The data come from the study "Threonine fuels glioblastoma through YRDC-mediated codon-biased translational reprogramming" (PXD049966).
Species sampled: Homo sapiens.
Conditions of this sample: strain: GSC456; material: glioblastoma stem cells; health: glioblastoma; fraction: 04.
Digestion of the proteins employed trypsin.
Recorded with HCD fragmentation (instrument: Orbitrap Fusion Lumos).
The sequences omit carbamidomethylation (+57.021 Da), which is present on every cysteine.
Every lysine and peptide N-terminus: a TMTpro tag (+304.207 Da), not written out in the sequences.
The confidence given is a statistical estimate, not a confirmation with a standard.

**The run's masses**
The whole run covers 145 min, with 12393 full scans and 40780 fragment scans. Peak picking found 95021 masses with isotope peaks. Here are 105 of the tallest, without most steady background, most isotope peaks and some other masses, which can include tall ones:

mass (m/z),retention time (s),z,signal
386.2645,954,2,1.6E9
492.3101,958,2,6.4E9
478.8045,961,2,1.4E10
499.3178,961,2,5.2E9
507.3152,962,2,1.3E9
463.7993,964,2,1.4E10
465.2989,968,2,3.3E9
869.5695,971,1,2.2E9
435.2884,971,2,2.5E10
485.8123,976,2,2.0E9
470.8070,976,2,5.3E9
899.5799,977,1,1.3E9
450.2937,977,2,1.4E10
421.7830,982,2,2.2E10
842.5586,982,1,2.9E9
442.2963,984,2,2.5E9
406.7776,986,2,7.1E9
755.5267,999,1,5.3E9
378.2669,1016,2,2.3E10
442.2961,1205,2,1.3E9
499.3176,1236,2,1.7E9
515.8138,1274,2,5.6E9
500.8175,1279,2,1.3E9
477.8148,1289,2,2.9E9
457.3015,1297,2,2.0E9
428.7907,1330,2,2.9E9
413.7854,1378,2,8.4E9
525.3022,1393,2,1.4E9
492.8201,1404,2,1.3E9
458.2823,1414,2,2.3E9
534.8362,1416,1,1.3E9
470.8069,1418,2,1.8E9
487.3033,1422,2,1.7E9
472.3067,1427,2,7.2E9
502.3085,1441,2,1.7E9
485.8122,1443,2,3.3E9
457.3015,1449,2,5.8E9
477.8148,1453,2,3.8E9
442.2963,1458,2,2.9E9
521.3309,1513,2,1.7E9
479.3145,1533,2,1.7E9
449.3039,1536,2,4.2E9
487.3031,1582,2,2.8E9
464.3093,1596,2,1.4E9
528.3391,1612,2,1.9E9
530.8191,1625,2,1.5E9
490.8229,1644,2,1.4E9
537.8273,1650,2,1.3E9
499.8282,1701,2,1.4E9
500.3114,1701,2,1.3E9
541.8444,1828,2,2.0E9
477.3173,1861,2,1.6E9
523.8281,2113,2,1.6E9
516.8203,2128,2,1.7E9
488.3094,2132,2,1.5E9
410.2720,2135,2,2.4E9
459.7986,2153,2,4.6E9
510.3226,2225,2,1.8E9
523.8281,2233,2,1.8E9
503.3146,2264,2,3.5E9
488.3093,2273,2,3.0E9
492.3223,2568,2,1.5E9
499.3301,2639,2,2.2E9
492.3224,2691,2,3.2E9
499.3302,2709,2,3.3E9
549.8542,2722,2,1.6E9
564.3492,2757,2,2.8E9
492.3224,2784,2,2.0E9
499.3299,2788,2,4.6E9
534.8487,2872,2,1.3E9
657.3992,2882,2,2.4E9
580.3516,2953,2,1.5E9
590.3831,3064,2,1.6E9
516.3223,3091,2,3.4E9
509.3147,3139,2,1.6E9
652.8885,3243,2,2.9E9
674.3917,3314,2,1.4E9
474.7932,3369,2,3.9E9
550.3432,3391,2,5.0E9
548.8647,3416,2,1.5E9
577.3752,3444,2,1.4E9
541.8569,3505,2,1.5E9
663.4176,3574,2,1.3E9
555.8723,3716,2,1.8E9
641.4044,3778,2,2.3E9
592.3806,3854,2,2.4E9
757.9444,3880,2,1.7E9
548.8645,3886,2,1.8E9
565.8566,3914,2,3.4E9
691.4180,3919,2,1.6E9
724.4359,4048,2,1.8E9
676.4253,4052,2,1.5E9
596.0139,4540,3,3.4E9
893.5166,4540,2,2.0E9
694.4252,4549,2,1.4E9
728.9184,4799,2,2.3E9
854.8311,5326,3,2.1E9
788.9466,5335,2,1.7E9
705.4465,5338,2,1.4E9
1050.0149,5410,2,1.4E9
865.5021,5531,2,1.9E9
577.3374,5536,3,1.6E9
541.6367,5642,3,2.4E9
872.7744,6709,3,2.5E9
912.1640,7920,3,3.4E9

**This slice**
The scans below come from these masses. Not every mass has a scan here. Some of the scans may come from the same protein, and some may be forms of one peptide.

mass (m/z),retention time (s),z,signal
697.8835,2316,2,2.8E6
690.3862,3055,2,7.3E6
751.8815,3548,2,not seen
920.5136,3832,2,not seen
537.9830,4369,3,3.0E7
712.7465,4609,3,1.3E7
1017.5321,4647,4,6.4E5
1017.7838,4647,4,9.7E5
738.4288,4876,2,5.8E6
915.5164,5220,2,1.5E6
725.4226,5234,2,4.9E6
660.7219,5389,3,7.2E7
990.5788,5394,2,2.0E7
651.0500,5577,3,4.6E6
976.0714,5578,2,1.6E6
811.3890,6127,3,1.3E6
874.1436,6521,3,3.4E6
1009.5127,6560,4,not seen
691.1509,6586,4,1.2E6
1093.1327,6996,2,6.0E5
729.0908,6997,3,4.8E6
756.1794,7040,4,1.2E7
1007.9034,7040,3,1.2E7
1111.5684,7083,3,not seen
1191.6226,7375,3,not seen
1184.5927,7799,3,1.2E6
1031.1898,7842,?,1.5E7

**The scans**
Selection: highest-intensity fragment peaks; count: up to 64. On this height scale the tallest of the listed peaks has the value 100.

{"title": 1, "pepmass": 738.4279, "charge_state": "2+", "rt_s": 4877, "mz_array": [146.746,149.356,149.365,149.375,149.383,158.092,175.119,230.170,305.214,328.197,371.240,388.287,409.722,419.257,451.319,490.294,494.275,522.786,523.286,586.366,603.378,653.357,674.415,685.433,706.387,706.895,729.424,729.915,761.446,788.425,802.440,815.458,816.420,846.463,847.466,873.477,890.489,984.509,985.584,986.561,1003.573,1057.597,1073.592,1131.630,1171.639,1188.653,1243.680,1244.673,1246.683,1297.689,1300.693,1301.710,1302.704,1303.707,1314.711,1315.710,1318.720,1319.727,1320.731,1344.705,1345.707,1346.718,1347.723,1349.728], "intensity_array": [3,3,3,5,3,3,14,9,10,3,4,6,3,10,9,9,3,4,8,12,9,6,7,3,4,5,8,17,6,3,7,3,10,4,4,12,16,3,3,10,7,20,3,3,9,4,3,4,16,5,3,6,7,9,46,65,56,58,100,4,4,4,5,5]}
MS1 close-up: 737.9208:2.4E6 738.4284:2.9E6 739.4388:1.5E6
Leading candidate: NALASEIQGLR (confidence 0.99)
From: Multiple PDZ domain protein (MPDZ, O75970)
Fragment ions: y1-NH3 (158.092); y1 (175.119); whole tag (305.214); y3-NH3 (328.197); b1 (419.257); b2 (490.294); y5 (586.366); b3 (603.378); b4 (674.415); prec-H2O++ (729.424); prec-NH3++ (729.915); b5 (761.446); y7 (802.440); y8 (873.477); b6 (890.489); y9 (986.561); b7 (1003.573); y10 (1057.597); b8 (1131.630); b9 (1188.653)

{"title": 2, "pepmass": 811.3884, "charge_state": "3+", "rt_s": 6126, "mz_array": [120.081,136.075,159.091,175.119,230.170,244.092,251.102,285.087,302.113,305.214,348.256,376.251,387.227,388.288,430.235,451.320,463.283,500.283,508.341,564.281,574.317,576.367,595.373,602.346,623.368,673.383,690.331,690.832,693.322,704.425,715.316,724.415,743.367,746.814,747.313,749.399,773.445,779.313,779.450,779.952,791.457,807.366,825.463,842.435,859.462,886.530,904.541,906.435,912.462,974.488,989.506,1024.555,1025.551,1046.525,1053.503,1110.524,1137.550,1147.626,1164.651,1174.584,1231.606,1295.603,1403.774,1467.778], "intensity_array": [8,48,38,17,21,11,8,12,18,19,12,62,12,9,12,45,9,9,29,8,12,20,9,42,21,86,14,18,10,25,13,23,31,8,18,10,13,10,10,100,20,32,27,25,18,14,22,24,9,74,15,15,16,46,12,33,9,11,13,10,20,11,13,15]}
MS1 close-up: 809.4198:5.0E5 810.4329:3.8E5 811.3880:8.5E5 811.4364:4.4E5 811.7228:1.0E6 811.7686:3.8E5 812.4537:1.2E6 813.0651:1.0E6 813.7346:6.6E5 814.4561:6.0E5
Leading candidate: APEAWDYGQGFVNEEM[Oxidation]IR (confidence 0.99)
From: NADH-cytochrome b5 reductase 3 (CYB5R3, P00387)
Fragment ions: immonium F (120.081); immonium Y (136.075); immonium W (159.091); y1 (175.119); whole tag (305.214); a1 (348.256); b1 (376.251); y4-CH4SO (500.283); y4 (564.281); b3 (602.346); b4 (673.383); y5 (693.322); y6-CH4SO (743.367); y6 (807.366); y7-CH4SO (842.435); b5 (859.462); y7 (906.435); b6 (974.488); y8-CH4SO (989.506); y9-CH4SO (1046.525); y8 (1053.503); y9 (1110.524); b7 (1137.550); y10-CH4SO (1174.584); y11-CH4SO (1231.606); y11 (1295.603)

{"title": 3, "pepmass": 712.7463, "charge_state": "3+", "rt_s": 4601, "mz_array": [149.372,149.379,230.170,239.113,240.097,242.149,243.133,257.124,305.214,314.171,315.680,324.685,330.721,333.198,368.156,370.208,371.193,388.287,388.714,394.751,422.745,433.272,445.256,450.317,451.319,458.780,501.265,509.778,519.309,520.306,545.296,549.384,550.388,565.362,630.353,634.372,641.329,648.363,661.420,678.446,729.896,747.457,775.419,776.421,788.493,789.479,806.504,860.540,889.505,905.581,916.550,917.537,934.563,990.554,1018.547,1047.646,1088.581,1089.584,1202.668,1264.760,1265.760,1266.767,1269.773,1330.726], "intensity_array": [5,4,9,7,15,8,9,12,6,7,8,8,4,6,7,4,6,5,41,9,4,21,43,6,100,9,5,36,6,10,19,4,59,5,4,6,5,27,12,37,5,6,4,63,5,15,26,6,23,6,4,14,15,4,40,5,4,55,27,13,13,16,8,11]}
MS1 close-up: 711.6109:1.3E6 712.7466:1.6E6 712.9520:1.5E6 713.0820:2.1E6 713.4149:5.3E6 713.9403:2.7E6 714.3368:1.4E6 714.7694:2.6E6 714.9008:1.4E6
Leading candidate: QSQQLEALQQQVK (confidence 0.99)
From: Ankycorbin (RAI14, Q9P0K7)
Fragment ions: internal-QL (242.149); internal-LE (243.133); internal-QQ (257.124); whole tag (305.214); internal-LEA (314.171); internal-QQL (370.208); internal-QLE (371.193); b1 (433.272); y1 (451.319); b2 (520.306); y2 (550.388); b3-H2O (630.353); b3 (648.363); y3-NH3 (661.420); y3 (678.446); b4 (776.421); y4-H2O (788.493); y4-NH3 (789.479); y4 (806.504); b5 (889.505); y5-NH3 (917.537); y5 (934.563); a6 (990.554); b6 (1018.547); y6 (1047.646); b7 (1089.584); b8 (1202.668); b9 (1330.726)

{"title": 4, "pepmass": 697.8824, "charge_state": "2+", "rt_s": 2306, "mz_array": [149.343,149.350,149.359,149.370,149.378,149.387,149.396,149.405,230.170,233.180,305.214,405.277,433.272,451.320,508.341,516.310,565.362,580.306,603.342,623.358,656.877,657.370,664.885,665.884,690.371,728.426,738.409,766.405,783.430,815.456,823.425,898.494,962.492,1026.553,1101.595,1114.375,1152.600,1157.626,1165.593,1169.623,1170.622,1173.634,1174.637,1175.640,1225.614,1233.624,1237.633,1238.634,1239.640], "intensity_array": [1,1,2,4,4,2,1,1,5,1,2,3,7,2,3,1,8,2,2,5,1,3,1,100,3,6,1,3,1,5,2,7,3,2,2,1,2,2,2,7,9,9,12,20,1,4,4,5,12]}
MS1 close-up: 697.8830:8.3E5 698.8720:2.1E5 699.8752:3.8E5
Leading candidate: QM[Oxidation]SYGGK (confidence 0.90)
From: RNA-binding protein 7 (RBM7, Q9Y580)
Fragment ions: whole tag (305.214); a1 (405.277); b1 (433.272); y1 (451.320); y2 (508.341); b2-CH4SO (516.310); y3 (565.362); b2 (580.306); b3-CH4SO (603.342); prec-CH4SO++ (665.884); y4 (728.426); b4-CH4SO (766.405); y5 (815.456); b5-CH4SO (823.425); y6-CH4SO (898.494); y6 (962.492)

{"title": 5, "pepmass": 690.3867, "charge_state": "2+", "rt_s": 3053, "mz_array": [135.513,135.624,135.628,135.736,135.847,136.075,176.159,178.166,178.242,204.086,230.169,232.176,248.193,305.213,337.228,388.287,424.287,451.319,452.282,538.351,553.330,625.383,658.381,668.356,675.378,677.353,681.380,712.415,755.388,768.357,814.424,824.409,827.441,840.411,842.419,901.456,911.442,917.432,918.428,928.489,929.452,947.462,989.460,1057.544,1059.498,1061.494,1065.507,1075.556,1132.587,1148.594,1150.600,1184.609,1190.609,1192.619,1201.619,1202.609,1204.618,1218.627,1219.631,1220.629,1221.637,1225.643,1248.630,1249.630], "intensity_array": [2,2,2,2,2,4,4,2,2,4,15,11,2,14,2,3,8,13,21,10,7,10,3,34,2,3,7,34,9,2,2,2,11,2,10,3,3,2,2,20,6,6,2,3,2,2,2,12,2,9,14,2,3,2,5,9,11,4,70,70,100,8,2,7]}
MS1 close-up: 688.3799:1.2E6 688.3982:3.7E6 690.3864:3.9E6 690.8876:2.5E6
Leading candidate: YAESSSK (confidence 0.80)
From: Ankycorbin (RAI14, Q9P0K7), if the peptide is right
Fragment ions: immonium Y (136.075); whole tag (305.213); y1 (451.319); y2 (538.351); y3 (625.383); b3 (668.356); prec-H2O++ (681.380); y4 (712.415); b4 (755.388); a5 (814.424); b5-H2O (824.409); b5 (842.419); a6 (901.456); b6-H2O (911.442); b6 (929.452)

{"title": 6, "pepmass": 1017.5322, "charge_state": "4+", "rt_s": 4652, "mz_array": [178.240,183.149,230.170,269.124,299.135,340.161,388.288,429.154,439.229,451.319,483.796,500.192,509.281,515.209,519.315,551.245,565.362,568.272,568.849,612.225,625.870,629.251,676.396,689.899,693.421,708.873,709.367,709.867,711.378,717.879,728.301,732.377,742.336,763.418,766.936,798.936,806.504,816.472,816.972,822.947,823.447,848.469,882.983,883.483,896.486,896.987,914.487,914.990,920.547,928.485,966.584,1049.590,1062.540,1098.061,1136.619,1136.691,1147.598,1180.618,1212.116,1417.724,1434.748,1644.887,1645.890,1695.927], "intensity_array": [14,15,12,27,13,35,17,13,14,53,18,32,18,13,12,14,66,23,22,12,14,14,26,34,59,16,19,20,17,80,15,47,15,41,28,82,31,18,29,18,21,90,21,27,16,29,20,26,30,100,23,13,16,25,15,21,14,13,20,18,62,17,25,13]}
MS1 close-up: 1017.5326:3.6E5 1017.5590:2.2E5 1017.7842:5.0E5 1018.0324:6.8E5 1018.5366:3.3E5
Leading candidate: NKDAVNQM[Oxidation]AVCPGNAVEPLPSNSENLQNK (confidence 0.99)
From: Multiple PDZ domain protein (MPDZ, O75970)
Fragment ions: internal-PGN (269.124); internal-PSN (299.135); internal-PGNA (340.161); internal-CPGN (429.154); internal-PGNAV (439.229); y1 (451.319); b3++ (483.796); internal-PSNSE (515.209); b4++ (519.315); y2 (565.362); internal-PGNAVE (568.272); b5++ (568.849); b6++ (625.870); internal-PSNSEN (629.251); y3-NH3 (676.396); b7++ (689.899); y3 (693.421); y10-H2O++ (708.873); y10-NH3++ (709.367); y10-NH3++ M+1 (709.867); y10++ (717.879); b8++ (763.418); b9++ (798.936); y4 (806.504); y12++ (822.947); y12++ M+1 (823.447); b10++ (848.469); y5 (920.547); b11++ (928.485); b3 (966.584); y6 (1049.590); b14++ (1062.540); b15++ (1098.061); y7 (1136.619); b5 (1136.691); b16++ (1147.598); b17++ (1212.116); y10-NH3 (1417.724); y10 (1434.748); y12 (1644.887); y12 M+1 (1645.890); b10 (1695.927)

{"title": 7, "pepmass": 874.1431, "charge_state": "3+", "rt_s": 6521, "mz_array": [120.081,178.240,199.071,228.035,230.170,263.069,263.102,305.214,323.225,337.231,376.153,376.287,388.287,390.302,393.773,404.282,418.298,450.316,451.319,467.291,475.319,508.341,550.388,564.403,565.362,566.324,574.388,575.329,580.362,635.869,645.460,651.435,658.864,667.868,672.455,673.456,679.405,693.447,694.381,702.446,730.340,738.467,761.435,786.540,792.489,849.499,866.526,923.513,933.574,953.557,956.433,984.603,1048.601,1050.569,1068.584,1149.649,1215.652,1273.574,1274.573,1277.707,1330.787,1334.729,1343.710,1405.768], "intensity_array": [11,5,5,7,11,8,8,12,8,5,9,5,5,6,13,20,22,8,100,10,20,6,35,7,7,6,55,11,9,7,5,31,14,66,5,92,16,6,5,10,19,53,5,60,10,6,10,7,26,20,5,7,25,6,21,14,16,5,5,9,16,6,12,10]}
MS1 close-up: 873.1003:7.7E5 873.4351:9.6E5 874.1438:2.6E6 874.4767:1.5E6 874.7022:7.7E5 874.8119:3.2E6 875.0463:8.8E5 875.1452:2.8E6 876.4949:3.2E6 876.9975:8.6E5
Leading candidate: VAVVLM[Oxidation]DTQGAFDSQSTVK (confidence 0.99)
From: Atlastin-3 (ATL3, Q6DD88)
Fragment ions: immonium F (120.081); internal-M[Oxidation]D (263.069); internal-FD (263.102); whole tag (305.214); internal-LM[Oxidation]D (376.153); a1 (376.287); b1 (404.282); y1 (451.319); b2 (475.319); y2 (550.388); b3 (574.388); a4 (645.460); y3 (651.435); b4 (673.456); y4 (738.467); b5 (786.540); y5-NH3 (849.499); y5 (866.526); b6 (933.574); y6 (953.557); b7-CH4SO (984.603); b7 (1048.601); y7-H2O (1050.569); y7 (1068.584); b8 (1149.649); y8 (1215.652); b9 (1277.707); b10 (1334.729); y10 (1343.710); b11 (1405.768)

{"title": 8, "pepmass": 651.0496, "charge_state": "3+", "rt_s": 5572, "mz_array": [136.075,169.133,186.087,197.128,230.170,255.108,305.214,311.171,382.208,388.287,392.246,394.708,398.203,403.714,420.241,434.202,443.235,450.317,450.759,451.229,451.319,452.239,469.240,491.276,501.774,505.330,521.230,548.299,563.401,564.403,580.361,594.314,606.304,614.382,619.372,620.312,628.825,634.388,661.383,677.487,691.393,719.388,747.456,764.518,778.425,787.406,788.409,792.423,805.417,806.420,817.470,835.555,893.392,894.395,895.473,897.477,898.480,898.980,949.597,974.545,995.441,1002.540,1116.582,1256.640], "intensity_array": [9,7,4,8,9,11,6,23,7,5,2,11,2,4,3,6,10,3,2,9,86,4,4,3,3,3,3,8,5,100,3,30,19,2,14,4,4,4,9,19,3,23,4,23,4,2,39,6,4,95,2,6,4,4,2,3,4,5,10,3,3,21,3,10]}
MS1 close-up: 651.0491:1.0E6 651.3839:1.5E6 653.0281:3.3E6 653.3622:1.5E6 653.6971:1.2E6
Leading candidate: DADLSPVNASIIK (confidence 0.99)
From: Multiple PDZ domain protein (MPDZ, O75970)
Fragment ions: internal-PV-CO (169.133); internal-NA (186.087); internal-PV (197.128); whole tag (305.214); internal-PVN (311.171); internal-PVNA (382.208); a1 (392.246); internal-SPVN (398.203); b1 (420.241); y1 (451.319); internal-PVNAS (469.240); b2 (491.276); y2 (564.403); b3 (606.304); y3 (677.487); a4 (691.393); b4 (719.388); y4 (764.518); a5 (778.425); b5-H2O (788.409); b5 (806.420); y5 (835.555); y6 (949.597); a7 (974.545); b7 (1002.540); b8 (1116.582); b10-H2O (1256.640)

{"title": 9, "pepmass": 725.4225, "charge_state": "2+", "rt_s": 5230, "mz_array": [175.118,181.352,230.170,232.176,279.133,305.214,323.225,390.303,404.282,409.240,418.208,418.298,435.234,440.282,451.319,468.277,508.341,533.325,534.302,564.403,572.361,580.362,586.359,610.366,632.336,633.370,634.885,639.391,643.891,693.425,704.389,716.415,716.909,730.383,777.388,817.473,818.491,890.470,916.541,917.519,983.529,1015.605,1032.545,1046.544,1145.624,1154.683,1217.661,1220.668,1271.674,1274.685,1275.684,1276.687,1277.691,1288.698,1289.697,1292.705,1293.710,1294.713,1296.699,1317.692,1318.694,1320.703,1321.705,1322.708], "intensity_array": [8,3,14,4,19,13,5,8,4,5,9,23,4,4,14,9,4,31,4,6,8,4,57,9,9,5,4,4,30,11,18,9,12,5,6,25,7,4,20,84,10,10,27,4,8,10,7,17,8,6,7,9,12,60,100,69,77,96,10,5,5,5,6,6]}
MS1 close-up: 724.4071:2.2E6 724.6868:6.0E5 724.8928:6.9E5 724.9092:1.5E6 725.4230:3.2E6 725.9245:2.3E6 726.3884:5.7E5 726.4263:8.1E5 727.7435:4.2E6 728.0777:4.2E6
Leading candidate: IDGNLVVRPY (confidence 0.99)
From: NADH-cytochrome b5 reductase 3 (CYB5R3, P00387)
Fragment ions: y2 (279.133); whole tag (305.214); a1 (390.303); y3-NH3 (418.208); b1 (418.298); y3 (435.234); b2 (533.325); y4 (534.302); b8++ (586.359); y5 (633.370); b9++ (634.885); b4 (704.389); prec-H2O++ (716.415); prec-NH3++ (716.909); b5 (817.473); b6 (916.541); y8 (917.519); b7 (1015.605); y9 (1032.545); b8-NH3 (1154.683)

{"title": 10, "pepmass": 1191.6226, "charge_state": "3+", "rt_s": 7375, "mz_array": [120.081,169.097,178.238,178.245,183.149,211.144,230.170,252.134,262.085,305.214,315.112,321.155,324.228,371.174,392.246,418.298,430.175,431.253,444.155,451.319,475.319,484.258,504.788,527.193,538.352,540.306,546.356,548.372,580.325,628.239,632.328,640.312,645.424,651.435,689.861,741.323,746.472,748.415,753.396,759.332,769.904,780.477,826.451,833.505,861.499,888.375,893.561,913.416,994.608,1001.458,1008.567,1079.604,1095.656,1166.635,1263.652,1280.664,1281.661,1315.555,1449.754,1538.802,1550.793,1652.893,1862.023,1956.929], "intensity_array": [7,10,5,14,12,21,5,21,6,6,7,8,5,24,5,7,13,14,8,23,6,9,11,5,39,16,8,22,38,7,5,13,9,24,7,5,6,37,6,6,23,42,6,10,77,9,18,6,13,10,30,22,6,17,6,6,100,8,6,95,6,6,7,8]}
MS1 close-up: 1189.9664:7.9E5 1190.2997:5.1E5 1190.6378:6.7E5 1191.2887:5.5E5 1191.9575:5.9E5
Leading candidate: SSTPAIFASDPATCPIIPGCETTIEISK via the M+1 peak (confidence 0.99)
From: Multiple PDZ domain protein (MPDZ, O75970)
Fragment ions: immonium F (120.081); internal-PA (169.097); internal-PI-CO (183.149); internal-PI (211.144); internal-TC (262.085); whole tag (305.214); internal-PGC (315.112); internal-PII (324.228); internal-CPI (371.174); b1 (392.246); internal-PATC (430.175); internal-PGCE (444.155); y1 (451.319); internal-CPII (484.258); y2 (538.352); b3 (580.325); internal-PATCPI (640.312); y3 (651.435); b5 (748.415); y11++ (769.904); y4 (780.477); y12++ (826.451); a6 (833.505); b6 (861.499); y5 (893.561); y6 (994.608); b7 (1008.567); b8 (1079.604); y7 (1095.656); b9 (1166.635); b10-H2O (1263.652); b10 (1281.661); b12 (1449.754); y11 (1538.802); b13 (1550.793); y14 (1862.023)

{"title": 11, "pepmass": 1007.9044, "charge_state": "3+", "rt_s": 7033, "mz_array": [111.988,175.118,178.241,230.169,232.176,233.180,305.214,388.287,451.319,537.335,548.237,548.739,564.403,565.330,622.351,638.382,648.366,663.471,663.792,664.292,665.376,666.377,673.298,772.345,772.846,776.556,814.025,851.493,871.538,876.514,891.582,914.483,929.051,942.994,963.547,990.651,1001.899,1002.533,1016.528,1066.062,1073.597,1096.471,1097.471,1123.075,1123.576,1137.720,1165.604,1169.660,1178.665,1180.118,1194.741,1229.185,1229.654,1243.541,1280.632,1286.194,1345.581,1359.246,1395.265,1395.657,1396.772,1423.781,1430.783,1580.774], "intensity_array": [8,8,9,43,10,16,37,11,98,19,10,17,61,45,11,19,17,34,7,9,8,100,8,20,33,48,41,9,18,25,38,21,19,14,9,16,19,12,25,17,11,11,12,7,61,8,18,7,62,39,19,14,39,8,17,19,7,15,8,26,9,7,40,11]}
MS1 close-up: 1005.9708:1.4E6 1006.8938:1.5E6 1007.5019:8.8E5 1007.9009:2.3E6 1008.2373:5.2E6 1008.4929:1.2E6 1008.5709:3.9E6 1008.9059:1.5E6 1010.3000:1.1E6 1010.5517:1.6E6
Leading candidate: PYTPISSDDDKGFVDLVIK (confidence 0.99)
From: NADH-cytochrome b5 reductase 3 (CYB5R3, P00387)
Fragment ions: whole tag (305.214); y1 (451.319); a2 (537.335); y2 (564.403); b2 (565.330); a3 (638.382); b3-H2O (648.366); y3 (663.471); b3 (666.377); y4 (776.556); y9++ (814.025); y10++ (871.538); b5 (876.514); y5 (891.582); b11++ (914.483); y11++ (929.051); b12++ (942.994); b6 (963.547); y6 (990.651); prec-H2O+++ (1001.899); b13++ (1016.528); b14++ (1066.062); y14++ (1073.597); b15++ (1123.576); y7 (1137.720); b8 (1165.604); y16-H2O++ (1169.660); y16++ (1178.665); b16++ (1180.118); y8 (1194.741); y17++ (1229.185); b17++ (1229.654); b9 (1280.632); b18++ (1286.194); b10 (1395.657)

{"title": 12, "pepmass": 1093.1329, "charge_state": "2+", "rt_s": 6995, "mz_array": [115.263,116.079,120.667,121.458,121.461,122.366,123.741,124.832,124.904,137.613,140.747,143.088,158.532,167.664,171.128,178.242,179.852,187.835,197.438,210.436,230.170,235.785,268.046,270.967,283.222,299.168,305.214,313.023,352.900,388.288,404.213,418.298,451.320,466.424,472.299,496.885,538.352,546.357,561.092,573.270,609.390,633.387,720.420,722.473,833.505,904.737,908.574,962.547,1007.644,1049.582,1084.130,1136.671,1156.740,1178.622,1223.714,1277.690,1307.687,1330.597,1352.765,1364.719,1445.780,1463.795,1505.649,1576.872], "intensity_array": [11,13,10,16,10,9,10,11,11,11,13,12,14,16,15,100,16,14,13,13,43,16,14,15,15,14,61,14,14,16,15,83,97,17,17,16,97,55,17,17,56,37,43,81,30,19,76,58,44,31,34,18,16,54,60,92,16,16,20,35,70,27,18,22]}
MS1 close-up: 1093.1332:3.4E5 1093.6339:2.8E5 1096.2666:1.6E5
Leading candidate: LQSSLESEVSVLASK (confidence 0.99)
From: Ankycorbin (RAI14, Q9P0K7)
Fragment ions: whole tag (305.214); b1 (418.298); y1 (451.320); y2 (538.352); b2 (546.357); y3 (609.390); b3 (633.387); b4 (720.420); y4 (722.473); b5 (833.505); y6 (908.574); b6 (962.547); y7 (1007.644); b7 (1049.582); prec-H2O++ (1084.130); b8 (1178.622); y9 (1223.714); b9 (1277.690); y10 (1352.765); b10 (1364.719); b11-H2O (1445.780); b11 (1463.795); b12 (1576.872)

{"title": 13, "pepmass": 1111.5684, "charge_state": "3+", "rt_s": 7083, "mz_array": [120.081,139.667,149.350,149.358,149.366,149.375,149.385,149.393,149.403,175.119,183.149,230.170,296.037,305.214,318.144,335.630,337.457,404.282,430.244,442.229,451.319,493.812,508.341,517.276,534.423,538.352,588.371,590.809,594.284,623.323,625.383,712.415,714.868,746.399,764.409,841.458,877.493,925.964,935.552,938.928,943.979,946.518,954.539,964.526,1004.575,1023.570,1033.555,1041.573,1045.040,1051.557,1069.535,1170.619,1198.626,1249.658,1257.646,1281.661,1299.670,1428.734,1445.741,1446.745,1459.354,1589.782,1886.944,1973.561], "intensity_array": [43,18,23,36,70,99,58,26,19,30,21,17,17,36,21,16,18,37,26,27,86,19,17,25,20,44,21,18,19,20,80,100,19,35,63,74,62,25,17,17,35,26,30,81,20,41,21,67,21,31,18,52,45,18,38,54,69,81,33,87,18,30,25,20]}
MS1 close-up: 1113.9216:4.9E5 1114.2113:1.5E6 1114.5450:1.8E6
Leading candidate: VSEGSLSSFTFPLSGSSTSESLESSSK (confidence 0.99)
From: Multiple PDZ domain protein (MPDZ, O75970)
Fragment ions: immonium F (120.081); whole tag (305.214); b1 (404.282); internal-PLSGS (442.229); y1 (451.319); y2 (538.352); y3 (625.383); y4 (712.415); b5-H2O (746.399); b5 (764.409); y5 (841.458); b6 (877.493); y16++ (943.979); b7-H2O (946.518); y6 (954.539); b7 (964.526); y7-H2O (1023.570); b8-H2O (1033.555); y7 (1041.573); b8 (1051.557); y8 (1170.619); b9 (1198.626); y9 (1257.646); b10-H2O (1281.661); b10 (1299.670); b11-H2O (1428.734); b11 (1446.745); y13 (1589.782); y16 (1886.944)

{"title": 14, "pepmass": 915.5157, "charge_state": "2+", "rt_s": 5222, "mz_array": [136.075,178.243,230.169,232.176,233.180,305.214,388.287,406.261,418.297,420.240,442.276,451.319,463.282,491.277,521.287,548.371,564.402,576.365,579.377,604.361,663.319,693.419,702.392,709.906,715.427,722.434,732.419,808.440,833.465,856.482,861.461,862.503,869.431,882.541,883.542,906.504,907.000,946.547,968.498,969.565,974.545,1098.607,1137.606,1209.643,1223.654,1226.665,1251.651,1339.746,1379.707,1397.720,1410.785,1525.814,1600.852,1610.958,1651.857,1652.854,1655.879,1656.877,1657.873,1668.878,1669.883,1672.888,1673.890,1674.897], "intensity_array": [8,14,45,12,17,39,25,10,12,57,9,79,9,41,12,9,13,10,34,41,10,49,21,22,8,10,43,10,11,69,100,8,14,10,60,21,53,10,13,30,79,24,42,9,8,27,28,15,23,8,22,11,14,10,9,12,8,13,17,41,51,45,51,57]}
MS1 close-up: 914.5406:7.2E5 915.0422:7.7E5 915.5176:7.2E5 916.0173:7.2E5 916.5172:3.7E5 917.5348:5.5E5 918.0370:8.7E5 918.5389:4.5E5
Leading candidate: DALQEIYNQK (confidence 0.99)
From: 1-acyl-sn-glycerol-3-phosphate acyltransferase gamma (AGPAT3, Q9NRZ7)
Fragment ions: immonium Y (136.075); whole tag (305.214); b1 (420.240); y1 (451.319); a2 (463.282); b2 (491.277); a3 (576.365); y2 (579.377); b3 (604.361); y3 (693.419); b4 (732.419); a5 (833.465); y4 (856.482); b5 (861.461); prec-H2O++ (906.504); prec-NH3++ (907.000); a6 (946.547); y5 (969.565); b6 (974.545); y6 (1098.607); b7 (1137.606); y7-NH3 (1209.643); a8 (1223.654); y7 (1226.665); b8 (1251.651); y8 (1339.746); b9 (1379.707); y9 (1410.785)

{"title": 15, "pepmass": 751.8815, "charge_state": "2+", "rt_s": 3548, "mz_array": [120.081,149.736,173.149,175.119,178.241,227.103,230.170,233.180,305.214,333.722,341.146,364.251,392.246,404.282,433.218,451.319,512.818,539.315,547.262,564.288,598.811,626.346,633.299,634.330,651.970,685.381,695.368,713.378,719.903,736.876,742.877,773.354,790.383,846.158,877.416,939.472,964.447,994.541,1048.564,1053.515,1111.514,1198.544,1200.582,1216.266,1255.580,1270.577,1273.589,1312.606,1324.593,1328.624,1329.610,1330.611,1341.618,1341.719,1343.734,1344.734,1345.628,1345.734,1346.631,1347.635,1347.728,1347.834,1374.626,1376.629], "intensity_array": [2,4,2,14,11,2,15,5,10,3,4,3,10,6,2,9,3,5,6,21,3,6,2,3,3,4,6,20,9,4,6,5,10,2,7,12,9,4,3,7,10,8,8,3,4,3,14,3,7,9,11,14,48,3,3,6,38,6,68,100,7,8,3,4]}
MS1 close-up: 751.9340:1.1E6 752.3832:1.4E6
Leading candidate: SFSSPENFQR (confidence 0.99)
From: RNA-binding protein 7 (RBM7, Q9Y580)
Fragment ions: immonium F (120.081); y1 (175.119); whole tag (305.214); internal-PEN (341.146); a1 (364.251); b1 (392.246); y3-NH3 (433.218); b2 (539.315); y4-NH3 (547.262); y4 (564.288); b3 (626.346); a4 (685.381); b4-H2O (695.368); b4 (713.378); prec-H2O++ (742.877); y6-NH3 (773.354); y6 (790.383); y7 (877.416); b6 (939.472); y8 (964.447); b7 (1053.515); y9 (1111.514); b8 (1200.582)

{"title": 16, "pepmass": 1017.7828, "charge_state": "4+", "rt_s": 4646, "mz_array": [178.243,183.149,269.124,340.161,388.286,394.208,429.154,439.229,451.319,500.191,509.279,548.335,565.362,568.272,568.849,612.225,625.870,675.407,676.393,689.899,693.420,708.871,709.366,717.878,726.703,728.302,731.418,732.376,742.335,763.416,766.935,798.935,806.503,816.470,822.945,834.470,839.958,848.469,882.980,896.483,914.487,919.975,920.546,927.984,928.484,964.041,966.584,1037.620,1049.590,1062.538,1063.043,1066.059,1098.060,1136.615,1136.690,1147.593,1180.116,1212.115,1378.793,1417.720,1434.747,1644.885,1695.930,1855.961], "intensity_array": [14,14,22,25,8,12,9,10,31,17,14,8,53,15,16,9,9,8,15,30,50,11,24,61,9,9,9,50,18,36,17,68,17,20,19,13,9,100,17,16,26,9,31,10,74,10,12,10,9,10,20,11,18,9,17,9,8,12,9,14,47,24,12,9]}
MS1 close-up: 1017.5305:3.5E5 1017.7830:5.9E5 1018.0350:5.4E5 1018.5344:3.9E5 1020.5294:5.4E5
Leading candidate: NKDAVNQM[Oxidation]AVCPGNAVEPLPSNSENLQNK via the M+1 peak (confidence 0.99)
From: Multiple PDZ domain protein (MPDZ, O75970)
Fragment ions: internal-PGN (269.124); internal-PGNA (340.161); internal-CPGN (429.154); internal-PGNAV (439.229); y1 (451.319); y2-NH3 (548.335); y2 (565.362); internal-PGNAVE (568.272); b5++ (568.849); b6++ (625.870); y3-H2O (675.407); y3-NH3 (676.393); b7++ (689.899); y3 (693.420); y10-H2O++ (708.871); y10-NH3++ (709.366); y10++ (717.878); b8++ (763.416); b9++ (798.935); y4 (806.503); y12++ (822.945); b10-NH3++ (839.958); b10++ (848.469); b11-NH3++ (919.975); y5 (920.546); b11++ (928.484); b3 (966.584); b4 (1037.620); y6 (1049.590); b14++ (1062.538); b14++ M+1 (1063.043); b15++ (1098.060); y7 (1136.615); b5 (1136.690); b16++ (1147.593); b17++ (1212.115); b7 (1378.793); y10-NH3 (1417.720); y10 (1434.747); y12 (1644.885); b10 (1695.930); b11 (1855.961)

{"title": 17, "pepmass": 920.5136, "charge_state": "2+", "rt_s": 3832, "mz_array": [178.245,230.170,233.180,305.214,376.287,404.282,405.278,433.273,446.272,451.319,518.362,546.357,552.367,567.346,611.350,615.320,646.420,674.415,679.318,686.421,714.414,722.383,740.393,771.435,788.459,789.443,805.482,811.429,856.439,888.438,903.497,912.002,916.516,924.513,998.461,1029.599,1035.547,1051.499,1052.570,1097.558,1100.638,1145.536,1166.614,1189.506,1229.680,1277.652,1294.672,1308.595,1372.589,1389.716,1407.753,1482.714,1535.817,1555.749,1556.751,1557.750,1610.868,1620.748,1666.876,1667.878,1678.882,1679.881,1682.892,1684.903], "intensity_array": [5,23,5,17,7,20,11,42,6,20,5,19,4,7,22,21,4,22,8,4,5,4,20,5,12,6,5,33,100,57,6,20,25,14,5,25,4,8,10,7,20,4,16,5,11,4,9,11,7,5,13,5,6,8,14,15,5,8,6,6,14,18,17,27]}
Leading candidate: QLQNQLAECK (confidence 0.99)
From: Ankycorbin (RAI14, Q9P0K7)
Fragment ions: whole tag (305.214); a1 (405.278); b1 (433.273); y1 (451.319); a2 (518.362); b2 (546.357); y2 (611.350); a3 (646.420); b3 (674.415); y3-H2O (722.383); y3 (740.393); b4-NH3 (771.435); b4 (788.459); y4 (811.429); prec-NH3++ (912.002); b5 (916.516); y5 (924.513); b6 (1029.599); y6-NH3 (1035.547); y6 (1052.570); b7 (1100.638); y7 (1166.614); b8 (1229.680); y8-NH3 (1277.652); y8 (1294.672); b9 (1389.716); y9 (1407.753)

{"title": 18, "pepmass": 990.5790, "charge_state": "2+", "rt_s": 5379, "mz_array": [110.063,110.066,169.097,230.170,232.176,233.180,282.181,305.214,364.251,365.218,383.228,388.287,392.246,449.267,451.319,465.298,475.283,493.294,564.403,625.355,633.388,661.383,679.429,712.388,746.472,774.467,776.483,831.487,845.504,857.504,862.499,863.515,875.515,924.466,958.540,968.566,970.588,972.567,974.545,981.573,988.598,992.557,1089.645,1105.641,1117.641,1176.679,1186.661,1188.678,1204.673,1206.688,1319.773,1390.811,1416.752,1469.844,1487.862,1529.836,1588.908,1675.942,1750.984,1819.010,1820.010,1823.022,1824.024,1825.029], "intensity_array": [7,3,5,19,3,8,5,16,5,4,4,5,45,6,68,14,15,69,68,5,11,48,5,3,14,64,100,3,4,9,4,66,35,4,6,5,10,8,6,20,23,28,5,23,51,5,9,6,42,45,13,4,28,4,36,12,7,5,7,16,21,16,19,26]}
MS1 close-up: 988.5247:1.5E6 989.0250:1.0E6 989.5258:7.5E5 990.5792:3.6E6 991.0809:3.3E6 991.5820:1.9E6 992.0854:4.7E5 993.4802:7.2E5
Leading candidate: STPAITLESPDIK (confidence 0.99)
From: NADH-cytochrome b5 reductase 3 (CYB5R3, P00387)
Fragment ions: internal-PA (169.097); internal-PAI (282.181); whole tag (305.214); a1 (364.251); internal-TPAI (383.228); b1 (392.246); y1 (451.319); a2 (465.298); b2-H2O (475.283); b2 (493.294); y2 (564.403); internal-PAITLE (625.355); a4 (633.388); b4 (661.383); y3 (679.429); a5 (746.472); b5 (774.467); y4 (776.483); y5-H2O (845.504); b6-H2O (857.504); y5 (863.515); b6 (875.515); b7-H2O (970.588); y6-H2O (974.545); prec-H2O++ (981.573); b7 (988.598); y6 (992.557); a8 (1089.645); y7 (1105.641); b8 (1117.641); a9 (1176.679); b9-H2O (1186.661); y8-H2O (1188.678); b9 (1204.673); y8 (1206.688); y9 (1319.773); y10 (1390.811); b11 (1416.752); y11-H2O (1469.844); y11 (1487.862); b12 (1529.836); y12 (1588.908)

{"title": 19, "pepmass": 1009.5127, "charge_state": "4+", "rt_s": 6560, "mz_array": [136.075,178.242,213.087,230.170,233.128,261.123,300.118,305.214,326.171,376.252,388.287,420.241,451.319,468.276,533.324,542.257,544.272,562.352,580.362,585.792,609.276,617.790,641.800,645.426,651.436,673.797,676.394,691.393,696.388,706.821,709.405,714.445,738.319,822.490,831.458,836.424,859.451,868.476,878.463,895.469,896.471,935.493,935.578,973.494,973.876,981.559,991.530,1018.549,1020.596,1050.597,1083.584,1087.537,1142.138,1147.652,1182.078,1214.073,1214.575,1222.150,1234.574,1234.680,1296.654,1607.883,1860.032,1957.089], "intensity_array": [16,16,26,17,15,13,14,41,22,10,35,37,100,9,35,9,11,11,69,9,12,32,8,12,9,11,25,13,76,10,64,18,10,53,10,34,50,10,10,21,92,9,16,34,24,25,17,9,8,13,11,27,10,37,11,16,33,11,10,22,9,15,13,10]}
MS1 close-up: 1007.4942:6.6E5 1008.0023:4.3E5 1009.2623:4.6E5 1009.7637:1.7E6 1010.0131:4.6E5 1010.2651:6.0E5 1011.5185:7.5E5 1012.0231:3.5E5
Leading candidate: DIYYNNM[Oxidation]EEVCGGEKPYLSPDILEEK via the M+1 peak (confidence 0.99)
From: Atlastin-3 (ATL3, Q6DD88)
Fragment ions: immonium Y (136.075); internal-PD (213.087); internal-PY-CO (233.128); internal-PY (261.123); internal-SPD (300.118); whole tag (305.214); internal-PDI (326.171); b1 (420.241); y1 (451.319); b2 (533.324); y2-H2O (562.352); y2 (580.362); internal-GGEK (676.394); y3-H2O (691.393); b3 (696.388); y3 (709.405); y4 (822.490); a4 (831.458); b4 (859.451); y5 (935.578); b5 (973.494); y12++ (1020.596); y6 (1050.597); b6 (1087.537); y15++ (1142.138); y7 (1147.652); b15++ (1214.073); b15++ M+1 (1214.575); y16++ (1222.150); b7 (1234.574); y8 (1234.680); y11 (1607.883)

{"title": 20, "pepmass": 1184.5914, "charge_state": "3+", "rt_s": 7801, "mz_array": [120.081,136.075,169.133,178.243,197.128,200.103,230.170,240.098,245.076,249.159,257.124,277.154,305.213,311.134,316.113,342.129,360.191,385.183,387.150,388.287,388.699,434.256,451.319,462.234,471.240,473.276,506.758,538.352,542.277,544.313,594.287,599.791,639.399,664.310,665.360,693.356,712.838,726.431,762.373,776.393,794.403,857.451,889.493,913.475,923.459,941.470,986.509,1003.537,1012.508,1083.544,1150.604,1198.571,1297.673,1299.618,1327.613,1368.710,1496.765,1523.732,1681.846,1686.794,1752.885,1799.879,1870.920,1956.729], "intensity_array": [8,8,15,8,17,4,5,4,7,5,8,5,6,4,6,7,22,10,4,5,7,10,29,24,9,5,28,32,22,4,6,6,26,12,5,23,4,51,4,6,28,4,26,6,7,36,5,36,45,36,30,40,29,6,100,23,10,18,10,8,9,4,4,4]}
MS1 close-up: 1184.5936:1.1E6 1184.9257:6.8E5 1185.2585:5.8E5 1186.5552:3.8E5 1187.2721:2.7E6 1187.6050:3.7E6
Leading candidate: ECVTFAADEPVYIAGQQAFFNYSTSK (confidence 0.99)
From: Heterogeneous nuclear ribonucleoprotein L-like (HNRNPLL, Q8WVV9)
Fragment ions: immonium F (120.081); immonium Y (136.075); internal-PV-CO (169.133); internal-PV (197.128); internal-QA (200.103); internal-DE (245.076); internal-YI-CO (249.159); internal-QQ (257.124); internal-YI (277.154); whole tag (305.213); internal-ADE (316.113); internal-DEP (342.129); internal-PVY (360.191); internal-AGQQ (385.183); internal-AADE (387.150); b1 (434.256); y1 (451.319); internal-PVYI (473.276); y2 (538.352); internal-PVYIA (544.313); b2 (594.287); y3 (639.399); a3 (665.360); b3 (693.356); y4 (726.431); b4-H2O (776.393); b4 (794.403); y5 (889.493); a5 (913.475); b5-H2O (923.459); b5 (941.470); y6-NH3 (986.509); y6 (1003.537); b6 (1012.508); b7 (1083.544); y7 (1150.604); b8 (1198.571); y8 (1297.673); a9 (1299.618); b9 (1327.613); y9 (1368.710); y10 (1496.765); b11 (1523.732); y12 (1681.846); b12 (1686.794); y13 (1752.885); b13 (1799.879); b14 (1870.920)

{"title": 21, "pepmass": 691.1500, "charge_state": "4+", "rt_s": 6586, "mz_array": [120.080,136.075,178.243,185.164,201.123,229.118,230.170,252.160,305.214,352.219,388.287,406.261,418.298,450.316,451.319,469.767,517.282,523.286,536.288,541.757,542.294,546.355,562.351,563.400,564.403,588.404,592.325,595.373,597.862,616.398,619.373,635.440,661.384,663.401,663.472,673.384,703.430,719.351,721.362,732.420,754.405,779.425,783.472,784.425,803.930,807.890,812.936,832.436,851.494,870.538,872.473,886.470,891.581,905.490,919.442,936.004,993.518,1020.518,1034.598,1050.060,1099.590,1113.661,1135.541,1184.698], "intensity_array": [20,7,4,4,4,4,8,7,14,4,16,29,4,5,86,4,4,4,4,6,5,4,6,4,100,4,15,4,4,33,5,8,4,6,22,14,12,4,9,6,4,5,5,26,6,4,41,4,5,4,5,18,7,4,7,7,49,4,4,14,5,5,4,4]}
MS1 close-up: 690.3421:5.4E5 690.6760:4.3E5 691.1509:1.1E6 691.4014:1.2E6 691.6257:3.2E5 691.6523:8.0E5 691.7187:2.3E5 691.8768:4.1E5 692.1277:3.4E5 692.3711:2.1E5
Relative to scan 11, this peptide measures about 260.12 Da lighter. The peaks in common include scan 11's y1, y2, y3 and y5. Moved by the same mass: scan 11's b3 to 406.261 (b1 here), b5 to 616.398 (b3 here), b6 to 703.430 (b4 here), b8 to 905.490 (b6 here), b9 to 1020.518 (b7 here).
Leading candidate: TPISSDDDKGFVDLVIK (confidence 0.99)
From: NADH-cytochrome b5 reductase 3 (CYB5R3, P00387)
Fragment ions: immonium F (120.080); internal-IS (201.123); internal-DL (229.118); whole tag (305.214); b1 (406.261); y1 (451.319); y2 (564.403); a3 (588.404); b3 (616.398); y3 (663.472); b4 (703.430); b9++ (784.425); b10-H2O++ (803.930); b10++ (812.936); b11++ (886.470); y5 (891.581); b6 (905.490); b12++ (936.004); b13++ (993.518); b7 (1020.518); b14++ (1050.060); b15++ (1099.590); b8 (1135.541)

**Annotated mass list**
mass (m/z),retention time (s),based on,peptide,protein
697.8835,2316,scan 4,QM[Oxidation]SYGGK,RBM7
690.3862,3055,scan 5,YAESSSK (uncertain),"RAI14, if the peptide is right"
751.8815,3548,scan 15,SFSSPENFQR,RBM7
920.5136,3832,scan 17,QLQNQLAECK,RAI14
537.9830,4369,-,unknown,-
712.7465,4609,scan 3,QSQQLEALQQQVK,RAI14
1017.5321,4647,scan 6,NKDAVNQM[Oxidation]AVCPGNAVEPLPSNSENLQNK,MPDZ
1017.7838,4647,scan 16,NKDAVNQM[Oxidation]AVCPGNAVEPLPSNSENLQNK via the M+1 peak,MPDZ
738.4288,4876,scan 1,NALASEIQGLR,MPDZ
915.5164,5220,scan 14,DALQEIYNQK,AGPAT3
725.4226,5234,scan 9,IDGNLVVRPY,CYB5R3
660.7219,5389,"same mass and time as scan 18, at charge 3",STPAITLESPDIK,CYB5R3
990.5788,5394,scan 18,STPAITLESPDIK,CYB5R3
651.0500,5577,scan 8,DADLSPVNASIIK,MPDZ
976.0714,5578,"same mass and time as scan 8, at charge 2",DADLSPVNASIIK,MPDZ
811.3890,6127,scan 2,APEAWDYGQGFVNEEM[Oxidation]IR,CYB5R3
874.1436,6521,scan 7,VAVVLM[Oxidation]DTQGAFDSQSTVK,ATL3
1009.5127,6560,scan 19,DIYYNNM[Oxidation]EEVCGGEKPYLSPDILEEK via the M+1 peak,ATL3
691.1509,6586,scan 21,TPISSDDDKGFVDLVIK,CYB5R3
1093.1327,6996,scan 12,LQSSLESEVSVLASK,RAI14
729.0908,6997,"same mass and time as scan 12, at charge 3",LQSSLESEVSVLASK,RAI14
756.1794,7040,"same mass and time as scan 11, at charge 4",PYTPISSDDDKGFVDLVIK,CYB5R3
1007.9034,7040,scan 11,PYTPISSDDDKGFVDLVIK,CYB5R3
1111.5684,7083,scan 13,VSEGSLSSFTFPLSGSSTSESLESSSK,MPDZ
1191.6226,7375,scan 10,SSTPAIFASDPATCPIIPGCETTIEISK via the M+1 peak,MPDZ
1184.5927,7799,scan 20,ECVTFAADEPVYIAGQQAFFNYSTSK,HNRNPLL
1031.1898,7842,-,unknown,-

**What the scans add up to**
- Scans 1, 6, 8, 10, 13 and 16: 5 peptides of Multiple PDZ domain protein (MPDZ, O75970). These scans cover residues 479-491, 1432-1460, 1607-1634, 1823-1849 and 1851-1861 of its 2070 residues.
- Scans 2, 9, 11, 18 and 21: 5 peptides of NADH-cytochrome b5 reductase 3 (CYB5R3, P00387). These scans cover residues 30-42, 85-111 and 242-259 of its 301 residues.
- Scans 3, 12 and 17: 3 peptides of Ankycorbin (RAI14, Q9P0K7). These scans cover residues 792-806 and 914-936 of its 980 residues. Scan 5 may belong here too.
- Scans 4 and 15: 2 peptides of RNA-binding protein 7 (RBM7, Q9Y580). These scans cover residues 134-143 and 153-159 of its 266 residues.
- Scans 7 and 19: 2 peptides of Atlastin-3 (ATL3, Q6DD88). These scans cover residues 136-154 and 361-386 of its 541 residues.